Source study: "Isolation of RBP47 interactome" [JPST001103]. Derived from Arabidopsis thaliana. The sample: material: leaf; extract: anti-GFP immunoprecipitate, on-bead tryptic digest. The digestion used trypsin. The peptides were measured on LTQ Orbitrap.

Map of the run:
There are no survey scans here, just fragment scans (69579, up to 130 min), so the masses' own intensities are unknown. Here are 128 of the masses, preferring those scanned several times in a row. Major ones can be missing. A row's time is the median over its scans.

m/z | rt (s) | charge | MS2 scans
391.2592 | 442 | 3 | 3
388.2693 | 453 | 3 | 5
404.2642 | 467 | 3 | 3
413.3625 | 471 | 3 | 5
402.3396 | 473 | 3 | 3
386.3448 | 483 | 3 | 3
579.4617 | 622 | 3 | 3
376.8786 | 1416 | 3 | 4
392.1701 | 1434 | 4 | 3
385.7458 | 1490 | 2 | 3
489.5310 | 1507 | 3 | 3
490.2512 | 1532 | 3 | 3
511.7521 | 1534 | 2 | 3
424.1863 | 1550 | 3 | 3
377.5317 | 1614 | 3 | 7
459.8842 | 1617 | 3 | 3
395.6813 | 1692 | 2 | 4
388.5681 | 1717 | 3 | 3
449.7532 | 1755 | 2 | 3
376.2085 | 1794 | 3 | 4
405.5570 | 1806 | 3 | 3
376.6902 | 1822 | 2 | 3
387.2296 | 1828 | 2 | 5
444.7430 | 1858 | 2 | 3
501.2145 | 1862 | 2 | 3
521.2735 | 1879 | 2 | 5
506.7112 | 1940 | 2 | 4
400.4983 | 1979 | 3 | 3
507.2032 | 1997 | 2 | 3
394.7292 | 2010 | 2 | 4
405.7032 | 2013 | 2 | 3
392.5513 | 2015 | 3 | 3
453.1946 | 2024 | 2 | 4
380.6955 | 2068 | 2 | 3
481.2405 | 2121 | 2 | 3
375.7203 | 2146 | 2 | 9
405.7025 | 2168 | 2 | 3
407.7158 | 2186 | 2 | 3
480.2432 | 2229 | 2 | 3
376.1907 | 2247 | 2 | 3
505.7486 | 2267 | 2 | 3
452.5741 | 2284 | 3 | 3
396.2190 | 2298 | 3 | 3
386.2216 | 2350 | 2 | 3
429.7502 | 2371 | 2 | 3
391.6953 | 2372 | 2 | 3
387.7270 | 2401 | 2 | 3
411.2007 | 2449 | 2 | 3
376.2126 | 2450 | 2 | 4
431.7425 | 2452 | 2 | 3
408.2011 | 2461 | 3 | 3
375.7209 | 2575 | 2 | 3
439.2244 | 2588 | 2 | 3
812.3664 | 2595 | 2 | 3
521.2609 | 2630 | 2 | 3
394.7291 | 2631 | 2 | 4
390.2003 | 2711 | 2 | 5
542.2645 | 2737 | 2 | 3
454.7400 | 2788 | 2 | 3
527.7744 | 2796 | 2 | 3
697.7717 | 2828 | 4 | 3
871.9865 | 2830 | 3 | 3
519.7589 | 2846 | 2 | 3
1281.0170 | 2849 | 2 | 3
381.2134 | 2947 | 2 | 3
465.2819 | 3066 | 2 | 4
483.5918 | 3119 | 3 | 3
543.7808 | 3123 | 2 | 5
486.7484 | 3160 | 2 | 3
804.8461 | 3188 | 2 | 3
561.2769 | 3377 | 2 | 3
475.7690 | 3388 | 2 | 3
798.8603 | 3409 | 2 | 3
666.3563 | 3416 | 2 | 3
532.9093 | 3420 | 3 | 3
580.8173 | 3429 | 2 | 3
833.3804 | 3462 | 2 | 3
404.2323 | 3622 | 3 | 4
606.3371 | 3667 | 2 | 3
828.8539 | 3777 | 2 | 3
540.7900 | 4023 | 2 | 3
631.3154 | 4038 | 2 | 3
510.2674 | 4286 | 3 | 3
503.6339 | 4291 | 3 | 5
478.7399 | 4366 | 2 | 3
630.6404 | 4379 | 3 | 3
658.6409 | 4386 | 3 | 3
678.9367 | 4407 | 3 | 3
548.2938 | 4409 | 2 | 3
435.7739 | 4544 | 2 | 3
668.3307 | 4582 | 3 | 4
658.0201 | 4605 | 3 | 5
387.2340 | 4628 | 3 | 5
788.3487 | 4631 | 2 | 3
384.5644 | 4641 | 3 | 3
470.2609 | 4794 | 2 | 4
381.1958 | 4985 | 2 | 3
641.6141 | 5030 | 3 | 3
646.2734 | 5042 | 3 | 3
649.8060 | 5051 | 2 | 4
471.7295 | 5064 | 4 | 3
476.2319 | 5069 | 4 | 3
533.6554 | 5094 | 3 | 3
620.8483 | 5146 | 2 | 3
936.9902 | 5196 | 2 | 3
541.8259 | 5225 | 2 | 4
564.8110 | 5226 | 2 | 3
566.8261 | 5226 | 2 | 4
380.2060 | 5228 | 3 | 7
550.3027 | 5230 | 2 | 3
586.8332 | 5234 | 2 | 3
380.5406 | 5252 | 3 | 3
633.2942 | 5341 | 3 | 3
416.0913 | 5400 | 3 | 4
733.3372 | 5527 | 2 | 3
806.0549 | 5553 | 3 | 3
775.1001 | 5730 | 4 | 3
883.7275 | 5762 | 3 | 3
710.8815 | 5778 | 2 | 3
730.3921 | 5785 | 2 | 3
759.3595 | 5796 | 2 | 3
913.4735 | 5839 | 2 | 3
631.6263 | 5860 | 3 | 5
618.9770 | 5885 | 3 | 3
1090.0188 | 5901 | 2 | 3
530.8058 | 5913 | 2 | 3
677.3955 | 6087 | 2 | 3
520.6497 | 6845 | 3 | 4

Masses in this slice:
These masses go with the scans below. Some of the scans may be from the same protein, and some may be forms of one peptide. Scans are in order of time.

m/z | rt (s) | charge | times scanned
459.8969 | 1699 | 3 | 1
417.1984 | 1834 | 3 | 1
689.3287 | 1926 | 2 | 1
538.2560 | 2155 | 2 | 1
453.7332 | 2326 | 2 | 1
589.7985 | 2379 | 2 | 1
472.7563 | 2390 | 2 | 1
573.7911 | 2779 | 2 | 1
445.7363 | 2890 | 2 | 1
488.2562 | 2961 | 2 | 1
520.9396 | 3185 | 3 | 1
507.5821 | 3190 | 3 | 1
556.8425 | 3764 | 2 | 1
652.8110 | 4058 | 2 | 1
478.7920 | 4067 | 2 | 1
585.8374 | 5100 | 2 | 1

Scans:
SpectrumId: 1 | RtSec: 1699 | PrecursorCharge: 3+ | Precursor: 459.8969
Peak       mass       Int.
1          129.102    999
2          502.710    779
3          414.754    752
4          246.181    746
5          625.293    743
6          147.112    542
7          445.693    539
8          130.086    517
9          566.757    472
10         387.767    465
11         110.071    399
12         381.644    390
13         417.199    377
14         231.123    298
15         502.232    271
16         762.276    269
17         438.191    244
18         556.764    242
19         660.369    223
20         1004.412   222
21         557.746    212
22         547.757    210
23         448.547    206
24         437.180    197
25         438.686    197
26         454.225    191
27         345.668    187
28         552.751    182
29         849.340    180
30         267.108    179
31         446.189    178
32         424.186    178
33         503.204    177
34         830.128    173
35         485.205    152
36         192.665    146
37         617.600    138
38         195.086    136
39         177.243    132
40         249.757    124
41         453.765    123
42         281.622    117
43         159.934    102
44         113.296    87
Labelled peaks:
  110.071 H immonium
  129.102 y(1)-H2O+
  130.086 y(1)-NH3+
  147.112 y(1)+
  195.086 internal GH
  246.181 y(2)+
  267.108 internal HE
  417.199 y(11)+++
  437.180 b(8)-NH3++
  445.693 b(8)++
  454.225 precursor-NH3+++
  502.232 b(9)++
  547.757 y(10)-H2O++
  556.764 y(10)++
  557.746 b(10)-H2O++
  566.757 b(10)++
  625.293 y(11)++
Top hit: KHEEGHGDLEVK, very high
Protein: Uncharacterized protein (At1g56660, A0A384KN78)

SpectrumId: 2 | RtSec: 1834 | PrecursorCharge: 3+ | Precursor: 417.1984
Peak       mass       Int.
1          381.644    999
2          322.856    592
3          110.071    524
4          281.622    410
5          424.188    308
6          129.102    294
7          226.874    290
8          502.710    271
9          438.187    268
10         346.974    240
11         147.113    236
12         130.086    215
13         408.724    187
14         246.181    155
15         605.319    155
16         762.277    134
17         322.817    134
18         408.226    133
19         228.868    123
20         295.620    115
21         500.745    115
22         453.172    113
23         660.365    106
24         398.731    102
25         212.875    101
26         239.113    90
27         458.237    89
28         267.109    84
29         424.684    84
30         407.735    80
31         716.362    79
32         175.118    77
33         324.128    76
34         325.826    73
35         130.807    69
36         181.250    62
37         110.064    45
Compared with scan 1, the neutral mass is about 128.10 Da lighter. Shared peaks include that scan's y(1)+ and y(2)+. Shifted by that mass, divided by the ion's charge: that scan's b(8)++ to 381.644 (b(7)++ here), b(9)++ to 438.187 (b(8)++ here), b(10)++ to 502.710 (b(9)++ here).
Labelled peaks:
  110.071 H immonium
  129.102 y(1)-H2O+
  130.086 y(1)-NH3+
  147.113 y(1)+
  239.113 a(2)+
  246.181 y(2)+
  267.109 b(2)+
  295.620 b(5)++
  324.128 b(6)++
  381.644 b(7)++
  438.187 b(8)++
  453.172 b(4)+
  502.710 b(9)++
  660.365 y(6)+
  762.277 b(7)+
Top hit: HEEGHGDLEVK, very high
Protein: Uncharacterized protein (At1g56660, A0A384KN78)

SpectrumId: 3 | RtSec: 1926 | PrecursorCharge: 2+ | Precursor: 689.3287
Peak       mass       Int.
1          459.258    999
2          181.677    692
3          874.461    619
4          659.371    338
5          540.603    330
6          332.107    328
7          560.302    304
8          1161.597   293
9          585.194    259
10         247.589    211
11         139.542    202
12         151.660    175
Labelled peaks:
  332.107 b(3)+
  459.258 y(4)+
  560.302 y(5)+
  659.371 y(6)+
  874.461 y(8)+
Top hit: SEDTASQVTPSQK, very high
Protein: Dihydrolipoyllysine-residue succinyltransferase component of 2-oxoglutarate dehydrogenase complex 2, mitochondrial (At4g26910, Q8H107)

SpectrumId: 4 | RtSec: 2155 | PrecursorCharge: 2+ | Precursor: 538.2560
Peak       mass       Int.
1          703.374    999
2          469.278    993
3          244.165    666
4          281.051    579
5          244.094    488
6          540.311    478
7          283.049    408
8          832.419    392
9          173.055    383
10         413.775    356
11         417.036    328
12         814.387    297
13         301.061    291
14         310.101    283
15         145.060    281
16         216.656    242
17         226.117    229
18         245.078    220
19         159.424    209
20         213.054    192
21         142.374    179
Labelled peaks:
  145.060 a(2)+
  173.055 b(2)+
  226.117 internal PQ
  244.094 b(3)+
  244.165 y(2)+
  469.278 y(4)+
  540.311 y(5)+
  703.374 y(6)+
  832.419 y(7)+
Top hit: DGAEYAPQPK, very high
Protein: Transcription initiation factor TFIID subunit 1 (TAF1, Q8LRK9)

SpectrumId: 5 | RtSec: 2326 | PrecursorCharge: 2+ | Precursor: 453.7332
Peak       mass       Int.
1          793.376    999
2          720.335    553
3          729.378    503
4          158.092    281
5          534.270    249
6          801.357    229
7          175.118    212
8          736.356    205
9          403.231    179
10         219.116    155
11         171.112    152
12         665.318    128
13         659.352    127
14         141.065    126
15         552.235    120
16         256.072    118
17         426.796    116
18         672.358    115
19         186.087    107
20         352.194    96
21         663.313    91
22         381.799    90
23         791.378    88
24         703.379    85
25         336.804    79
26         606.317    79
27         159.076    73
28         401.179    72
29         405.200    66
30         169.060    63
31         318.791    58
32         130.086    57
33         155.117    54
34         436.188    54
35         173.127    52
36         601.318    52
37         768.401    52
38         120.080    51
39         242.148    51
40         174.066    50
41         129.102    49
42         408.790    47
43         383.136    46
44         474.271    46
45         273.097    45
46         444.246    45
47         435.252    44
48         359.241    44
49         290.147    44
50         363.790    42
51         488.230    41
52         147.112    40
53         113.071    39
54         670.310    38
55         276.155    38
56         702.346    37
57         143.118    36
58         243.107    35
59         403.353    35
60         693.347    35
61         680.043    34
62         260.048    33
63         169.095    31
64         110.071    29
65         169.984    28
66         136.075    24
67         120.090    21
Labelled peaks:
  129.102 y(1)-H2O+
  130.086 y(1)-NH3+
  143.118 a(2)+
  147.112 y(1)+
  171.112 b(2)+
  242.148 b(3)+
  276.155 y(2)+
  405.200 y(3)+
  552.235 y(4)+
  601.318 y(5)-CH4SO+
  665.318 y(5)+
  672.358 y(6)-CH4SO+
  729.378 y(7)-CH4SO+
  736.356 y(6)+
  793.376 y(7)+
Top hit: IGALM[Oxidation]EEK, very high
Protein: Uncharacterized protein (At1g56660, A0A384KN78)
Another precursor seems to contribute: NAGEMLDR (2+, m/z 453.21): y(1)+ 175.118, b(2)+ 186.087, b(3)+ 243.107, y(2)+ 290.147, y(3)+ 403.231, y(4)+ 534.270, y(5)+ 663.313, y(6)+ 720.335

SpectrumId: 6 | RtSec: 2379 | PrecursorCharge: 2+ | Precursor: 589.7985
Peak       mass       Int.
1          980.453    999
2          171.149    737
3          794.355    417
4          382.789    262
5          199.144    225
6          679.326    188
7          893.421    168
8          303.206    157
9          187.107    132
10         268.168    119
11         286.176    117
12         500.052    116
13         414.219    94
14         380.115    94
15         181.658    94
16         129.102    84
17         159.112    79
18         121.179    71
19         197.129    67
Labelled peaks:
  129.102 y(1)-H2O+
  159.112 internal VS-CO
  171.149 a(2)+
  187.107 internal VS
  199.144 b(2)+
  268.168 b(3)-H2O+
  286.176 b(3)+
  303.206 y(3)+
  679.326 y(7)+
  794.355 y(8)+
  893.421 y(9)+
  980.453 y(10)+
Top hit: VVSVDSSSDGVK, high
Protein: Dihydrolipoyl dehydrogenase 1, mitochondrial (LPD1, Q9M5K3)

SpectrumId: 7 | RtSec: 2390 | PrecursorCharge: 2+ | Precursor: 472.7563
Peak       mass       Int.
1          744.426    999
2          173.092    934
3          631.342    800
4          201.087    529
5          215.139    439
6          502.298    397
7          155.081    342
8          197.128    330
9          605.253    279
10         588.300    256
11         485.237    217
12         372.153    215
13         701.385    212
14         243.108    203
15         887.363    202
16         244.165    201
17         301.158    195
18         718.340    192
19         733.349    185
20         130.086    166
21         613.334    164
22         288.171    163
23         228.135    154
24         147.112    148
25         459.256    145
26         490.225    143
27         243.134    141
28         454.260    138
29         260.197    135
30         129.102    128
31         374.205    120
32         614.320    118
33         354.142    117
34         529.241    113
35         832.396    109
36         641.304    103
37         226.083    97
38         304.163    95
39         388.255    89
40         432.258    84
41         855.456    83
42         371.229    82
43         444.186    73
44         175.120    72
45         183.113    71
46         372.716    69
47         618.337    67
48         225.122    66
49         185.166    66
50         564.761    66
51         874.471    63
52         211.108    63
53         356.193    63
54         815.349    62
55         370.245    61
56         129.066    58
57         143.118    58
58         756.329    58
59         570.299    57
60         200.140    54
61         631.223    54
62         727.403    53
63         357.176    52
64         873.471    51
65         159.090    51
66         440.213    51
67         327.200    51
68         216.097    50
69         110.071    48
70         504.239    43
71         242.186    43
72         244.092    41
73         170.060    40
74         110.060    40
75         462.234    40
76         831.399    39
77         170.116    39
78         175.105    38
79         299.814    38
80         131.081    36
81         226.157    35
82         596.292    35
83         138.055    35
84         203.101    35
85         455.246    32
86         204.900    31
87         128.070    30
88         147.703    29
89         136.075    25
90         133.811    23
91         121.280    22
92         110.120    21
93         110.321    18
Labelled peaks:
  129.102 y(1)-H2O+
  130.086 y(1)-NH3+
  147.112 y(1)+
  173.092 a(2)+
  201.087 b(2)+
  242.186 y(2)-H2O+
  260.197 y(2)+
  354.142 internal ENQ-H2O
  356.193 internal NQI
  357.176 internal IEN
  370.245 y(3)-H2O+
  371.229 y(3)-NH3+
  372.153 internal ENQ
  372.716 y(6)++
  388.255 y(3)+
  485.237 internal IENQ
  502.298 y(4)+
  613.334 y(5)-H2O+
  614.320 y(5)-NH3+
  631.342 y(5)+
  727.403 y(6)-NH3+
  744.426 y(6)+
  855.456 y(7)-H2O+
  873.471 y(7)+
Top hit: AEIENQIK, very high
Protein: Uncharacterized protein (At1g56660, A0A384KN78)

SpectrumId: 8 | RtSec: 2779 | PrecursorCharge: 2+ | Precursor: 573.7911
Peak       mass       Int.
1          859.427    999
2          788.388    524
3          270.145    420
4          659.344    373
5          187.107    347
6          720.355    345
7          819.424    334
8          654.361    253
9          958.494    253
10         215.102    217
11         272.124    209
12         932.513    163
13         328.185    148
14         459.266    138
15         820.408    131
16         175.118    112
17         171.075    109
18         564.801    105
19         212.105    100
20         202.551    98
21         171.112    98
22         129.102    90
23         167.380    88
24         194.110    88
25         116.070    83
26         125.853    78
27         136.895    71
Labelled peaks:
  171.075 b(2)-H2O+
  171.112 internal VA
  175.118 y(1)+
  270.145 b(3)-H2O+
  272.124 internal AEA
  459.266 y(4)+
  659.344 y(6)+
  788.388 y(7)+
  859.427 y(8)+
  958.494 y(9)+
Top hit: STVAEAENAVR, very high
Protein: Protein CTR9 homolog (VIP6, B5X0I6)

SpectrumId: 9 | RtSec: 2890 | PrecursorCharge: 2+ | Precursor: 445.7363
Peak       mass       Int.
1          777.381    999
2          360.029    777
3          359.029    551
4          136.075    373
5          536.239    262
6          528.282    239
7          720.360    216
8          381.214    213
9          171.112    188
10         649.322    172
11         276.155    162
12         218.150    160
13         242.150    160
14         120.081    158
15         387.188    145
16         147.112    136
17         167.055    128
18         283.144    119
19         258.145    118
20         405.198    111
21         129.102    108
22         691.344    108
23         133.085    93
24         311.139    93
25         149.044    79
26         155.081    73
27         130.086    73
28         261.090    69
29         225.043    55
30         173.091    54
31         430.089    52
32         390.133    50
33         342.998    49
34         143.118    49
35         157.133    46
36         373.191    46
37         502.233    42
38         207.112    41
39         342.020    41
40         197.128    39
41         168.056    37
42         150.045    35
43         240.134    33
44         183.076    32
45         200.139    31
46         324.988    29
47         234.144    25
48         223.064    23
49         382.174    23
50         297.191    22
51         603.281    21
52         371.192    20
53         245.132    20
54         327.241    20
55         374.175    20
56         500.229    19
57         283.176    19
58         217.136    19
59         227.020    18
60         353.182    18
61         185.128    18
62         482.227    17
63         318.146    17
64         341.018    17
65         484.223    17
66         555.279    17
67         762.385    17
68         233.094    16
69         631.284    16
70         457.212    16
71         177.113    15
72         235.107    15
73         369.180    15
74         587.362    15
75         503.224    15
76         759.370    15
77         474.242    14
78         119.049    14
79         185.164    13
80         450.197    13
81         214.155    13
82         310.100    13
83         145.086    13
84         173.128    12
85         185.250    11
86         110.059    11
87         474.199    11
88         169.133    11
Against scan 5, this peptide measures about 15.99 Da lighter. Shared peaks include scan 5's b(2)+, b(3)+, y(1)+, y(2)+ and y(3)+. Shifted by that mass: scan 5's y(4)+ to 536.239, y(5)+ to 649.322, y(6)+ to 720.360, y(7)+ to 777.381.
Labelled peaks:
  129.102 y(1)-H2O+
  130.086 y(1)-NH3+
  143.118 a(2)+
  147.112 y(1)+
  171.112 b(2)+
  214.155 a(3)+
  242.150 b(3)+
  258.145 y(2)-H2O+
  276.155 y(2)+
  373.191 internal GALM
  374.175 internal LME
  387.188 y(3)-H2O+
  390.133 internal MEE
  405.198 y(3)+
  536.239 y(4)+
  649.322 y(5)+
  720.360 y(6)+
  759.370 y(7)-H2O+
  777.381 y(7)+
Top hit: IGALMEEK, very high
Protein: Uncharacterized protein (At1g56660, A0A384KN78)

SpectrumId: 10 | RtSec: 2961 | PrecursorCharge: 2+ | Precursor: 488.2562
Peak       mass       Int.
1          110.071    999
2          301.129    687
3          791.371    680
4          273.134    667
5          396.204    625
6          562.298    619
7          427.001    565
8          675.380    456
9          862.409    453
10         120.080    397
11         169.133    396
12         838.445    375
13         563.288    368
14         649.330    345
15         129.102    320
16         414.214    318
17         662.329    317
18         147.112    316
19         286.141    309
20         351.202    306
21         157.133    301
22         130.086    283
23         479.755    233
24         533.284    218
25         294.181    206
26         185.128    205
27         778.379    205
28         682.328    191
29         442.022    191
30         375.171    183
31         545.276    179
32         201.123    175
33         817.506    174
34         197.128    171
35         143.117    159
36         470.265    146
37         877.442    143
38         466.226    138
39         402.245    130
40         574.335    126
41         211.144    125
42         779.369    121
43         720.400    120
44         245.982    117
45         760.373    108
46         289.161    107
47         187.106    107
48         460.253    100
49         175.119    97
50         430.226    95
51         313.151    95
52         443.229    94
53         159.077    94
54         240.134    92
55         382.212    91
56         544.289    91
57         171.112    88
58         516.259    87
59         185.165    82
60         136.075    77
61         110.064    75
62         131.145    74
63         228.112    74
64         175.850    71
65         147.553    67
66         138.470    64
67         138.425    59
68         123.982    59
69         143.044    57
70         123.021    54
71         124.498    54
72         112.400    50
Labelled peaks:
  110.071 H immonium
  120.080 F immonium
  129.102 y(1)-H2O+
  130.086 y(1)-NH3+
  136.075 Y immonium
  147.112 y(1)+
  211.144 internal LP
  273.134 a(2)+
  294.181 y(2)+
  301.129 b(2)+
  351.202 y(3)+
  396.204 b(3)-H2O+
  414.214 b(3)+
  545.276 y(5)-NH3+
  562.298 y(5)+
  675.380 y(6)+
  682.328 b(6)+
  838.445 y(7)+
Top hit: HYLPNGFK, very high
Protein: Large ribosomal subunit protein eL32y (RPL32B, Q9FHG2) (or a close relative)

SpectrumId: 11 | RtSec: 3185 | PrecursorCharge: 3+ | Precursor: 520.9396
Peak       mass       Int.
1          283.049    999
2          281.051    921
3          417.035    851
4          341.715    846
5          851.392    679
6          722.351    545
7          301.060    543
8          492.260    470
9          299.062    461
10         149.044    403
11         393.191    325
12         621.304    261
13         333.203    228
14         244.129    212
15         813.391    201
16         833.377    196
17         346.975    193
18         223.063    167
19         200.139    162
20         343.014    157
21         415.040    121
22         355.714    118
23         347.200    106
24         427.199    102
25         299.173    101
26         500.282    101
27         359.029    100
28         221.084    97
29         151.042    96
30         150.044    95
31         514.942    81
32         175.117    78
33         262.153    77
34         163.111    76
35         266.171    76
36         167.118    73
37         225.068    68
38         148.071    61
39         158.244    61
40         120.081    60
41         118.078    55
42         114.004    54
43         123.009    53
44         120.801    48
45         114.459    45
Labelled peaks:
  175.117 y(1)+
  262.153 y(2)+
  299.173 b(5)++
  347.200 b(6)-NH3++
  355.714 b(6)++
  393.191 y(3)+
  492.260 y(4)+
  500.282 b(4)+
  514.942 precursor-H2O+++
  621.304 y(5)+
  722.351 y(6)+
  833.377 y(7)-H2O+
  851.392 y(7)+
Top hit: KKENPLETEVMSR, very high
Protein: Uncharacterized protein (At1g56660, A0A384KN78)

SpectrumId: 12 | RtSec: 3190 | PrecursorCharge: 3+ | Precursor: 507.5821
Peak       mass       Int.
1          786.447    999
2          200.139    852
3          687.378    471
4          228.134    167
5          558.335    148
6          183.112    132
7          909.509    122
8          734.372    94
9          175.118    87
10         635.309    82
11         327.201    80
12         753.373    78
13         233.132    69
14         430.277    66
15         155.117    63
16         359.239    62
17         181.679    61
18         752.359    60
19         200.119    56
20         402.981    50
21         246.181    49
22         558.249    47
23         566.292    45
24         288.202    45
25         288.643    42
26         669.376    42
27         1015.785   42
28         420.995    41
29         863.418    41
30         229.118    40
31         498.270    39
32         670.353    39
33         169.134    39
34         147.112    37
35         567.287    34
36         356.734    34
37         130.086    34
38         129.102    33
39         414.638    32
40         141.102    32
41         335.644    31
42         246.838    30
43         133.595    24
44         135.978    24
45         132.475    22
Labelled peaks:
  129.102 y(1)-H2O+
  130.086 y(1)-NH3+
  147.112 y(1)+
  246.181 y(2)+
  558.249 b(5)+
  635.309 y(5)+
  734.372 y(6)+
  863.418 y(7)+
Top hit: EKGENVEVEMEVK via the M+1 peak, high
Protein: Uncharacterized protein (At1g56660, A0A384KN78)

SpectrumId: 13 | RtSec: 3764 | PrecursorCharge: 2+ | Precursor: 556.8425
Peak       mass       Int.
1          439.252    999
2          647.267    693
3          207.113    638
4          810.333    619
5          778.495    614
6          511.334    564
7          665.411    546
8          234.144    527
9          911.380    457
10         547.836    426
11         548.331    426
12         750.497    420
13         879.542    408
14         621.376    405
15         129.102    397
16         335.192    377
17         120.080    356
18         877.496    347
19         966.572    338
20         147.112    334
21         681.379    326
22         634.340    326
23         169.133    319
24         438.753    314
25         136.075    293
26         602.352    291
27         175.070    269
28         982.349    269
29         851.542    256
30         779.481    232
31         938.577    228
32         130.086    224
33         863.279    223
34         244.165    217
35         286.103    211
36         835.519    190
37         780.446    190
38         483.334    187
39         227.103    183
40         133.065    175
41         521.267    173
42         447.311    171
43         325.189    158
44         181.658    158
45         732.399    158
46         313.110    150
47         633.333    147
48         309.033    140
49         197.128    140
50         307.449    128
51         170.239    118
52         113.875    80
Labelled peaks:
  129.102 y(1)-H2O+
  130.086 y(1)-NH3+
  147.112 y(1)+
  234.144 y(2)+
  335.192 y(3)+
  511.334 b(5)+
  547.836 precursor-H2O++
  548.331 precursor-NH3++
  602.352 y(6)+
  665.411 b(7)+
  750.497 a(8)+
  778.495 b(8)+
  851.542 a(9)+
  879.542 b(9)+
  938.577 y(10)-H2O+
  966.572 b(10)+
Top hit: RLGALPGLTSK, very high
Protein: Small ribosomal subunit protein uS4c (rps4, P56799)

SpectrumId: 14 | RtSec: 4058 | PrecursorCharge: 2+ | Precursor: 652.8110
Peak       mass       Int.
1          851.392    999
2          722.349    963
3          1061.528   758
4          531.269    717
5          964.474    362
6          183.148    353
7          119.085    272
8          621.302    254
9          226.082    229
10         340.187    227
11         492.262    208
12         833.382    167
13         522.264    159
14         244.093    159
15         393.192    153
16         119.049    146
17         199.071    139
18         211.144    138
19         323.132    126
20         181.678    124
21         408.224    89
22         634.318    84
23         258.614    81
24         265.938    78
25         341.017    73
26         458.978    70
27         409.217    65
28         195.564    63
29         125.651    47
Against scan 11, the neutral mass is about 256.19 Da lighter. Shared peaks include scan 11's y(3)+, y(4)+, y(5)+, y(6)+ and y(7)+. Moved by the same mass: scan 11's b(4)+ to 244.093 (b(2)+ here).
Labelled peaks:
  183.148 internal PL-CO
  211.144 internal PL
  226.082 b(2)-H2O+
  244.093 b(2)+
  323.132 b(3)-H2O+
  340.187 internal PLE
  393.192 y(3)+
  492.262 y(4)+
  522.264 y(9)-H2O++
  531.269 y(9)++
  621.302 y(5)+
  722.349 y(6)+
  833.382 y(7)-H2O+
  851.392 y(7)+
  964.474 y(8)+
  1061.528 y(9)+
Top hit: ENPLETEVMSR, very high
Protein: Uncharacterized protein (At1g56660, A0A384KN78)

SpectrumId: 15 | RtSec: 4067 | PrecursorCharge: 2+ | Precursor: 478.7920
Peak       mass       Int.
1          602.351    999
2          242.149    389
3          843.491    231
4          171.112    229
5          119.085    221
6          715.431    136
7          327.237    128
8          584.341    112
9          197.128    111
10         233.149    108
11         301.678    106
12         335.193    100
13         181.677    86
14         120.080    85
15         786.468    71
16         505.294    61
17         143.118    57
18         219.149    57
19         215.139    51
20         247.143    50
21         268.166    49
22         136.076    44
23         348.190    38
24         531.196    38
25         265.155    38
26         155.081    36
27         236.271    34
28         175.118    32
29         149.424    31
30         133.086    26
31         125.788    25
Labelled peaks:
  143.118 a(2)+
  155.081 internal PG
  171.112 b(2)+
  197.128 internal LT-H2O
  215.139 internal LT
  242.149 b(3)+
  268.166 internal LPG
  301.678 y(6)++
  335.193 y(3)+
  505.294 y(5)+
  584.341 y(6)-H2O+
  602.351 y(6)+
  715.431 y(7)+
  786.468 y(8)+
  843.491 y(9)+
Top hit: LGALPGLTSK, very high
Protein: Small ribosomal subunit protein uS4c (rps4, P56799)

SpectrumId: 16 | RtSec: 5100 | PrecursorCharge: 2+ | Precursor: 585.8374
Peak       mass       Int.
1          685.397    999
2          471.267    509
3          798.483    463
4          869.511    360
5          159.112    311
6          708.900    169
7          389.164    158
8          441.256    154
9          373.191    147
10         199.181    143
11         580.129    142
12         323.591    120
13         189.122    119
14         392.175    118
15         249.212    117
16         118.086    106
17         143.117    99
Labelled peaks:
  143.117 a(2)+
  373.191 b(4)+
  471.267 y(4)+
  685.397 y(6)+
  798.483 y(7)+
  869.511 y(8)+
Top hit: LGMALTIPQAR, high
Protein: Small ribosomal subunit protein uS4c (rps4, P56799)

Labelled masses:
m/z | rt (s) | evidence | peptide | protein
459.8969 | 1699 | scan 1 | KHEEGHGDLEVK | Uncharacterized protein (A0A384KN78)
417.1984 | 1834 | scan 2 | HEEGHGDLEVK | Uncharacterized protein (A0A384KN78)
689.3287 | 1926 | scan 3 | SEDTASQVTPSQK | At4g26910
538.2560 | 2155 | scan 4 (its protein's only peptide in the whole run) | DGAEYAPQPK | TAF1 (rests on one peptide)
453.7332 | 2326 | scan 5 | IGALM[Oxidation]EEK | Uncharacterized protein (A0A384KN78)
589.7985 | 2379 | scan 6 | VVSVDSSSDGVK | LPD1
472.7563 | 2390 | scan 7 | AEIENQIK | Uncharacterized protein (A0A384KN78)
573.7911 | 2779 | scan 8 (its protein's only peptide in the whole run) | STVAEAENAVR | VIP6 (rests on one peptide)
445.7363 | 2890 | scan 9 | IGALMEEK | Uncharacterized protein (A0A384KN78)
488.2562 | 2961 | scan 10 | HYLPNGFK | RPL32B (or a close relative)
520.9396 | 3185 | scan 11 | KKENPLETEVMSR | Uncharacterized protein (A0A384KN78)
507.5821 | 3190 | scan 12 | EKGENVEVEMEVK via the M+1 peak | Uncharacterized protein (A0A384KN78)
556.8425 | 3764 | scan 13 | RLGALPGLTSK | rps4
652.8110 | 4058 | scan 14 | ENPLETEVMSR | Uncharacterized protein (A0A384KN78)
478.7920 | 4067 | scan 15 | LGALPGLTSK | rps4
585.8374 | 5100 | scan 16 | LGMALTIPQAR | rps4

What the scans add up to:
- Scans 1, 2, 5, 7, 9, 11, 12 and 14: 7 peptides of Uncharacterized protein (At1g56660, A0A384KN78). These scans cover residues 26-38, 91-102, 382-394 and 501-516 of its 522 residues.
- Scans 13, 15 and 16: 3 peptides of Small ribosomal subunit protein uS4c (rps4, P56799). These scans cover residues 14-24 and 98-108 of its 201 residues.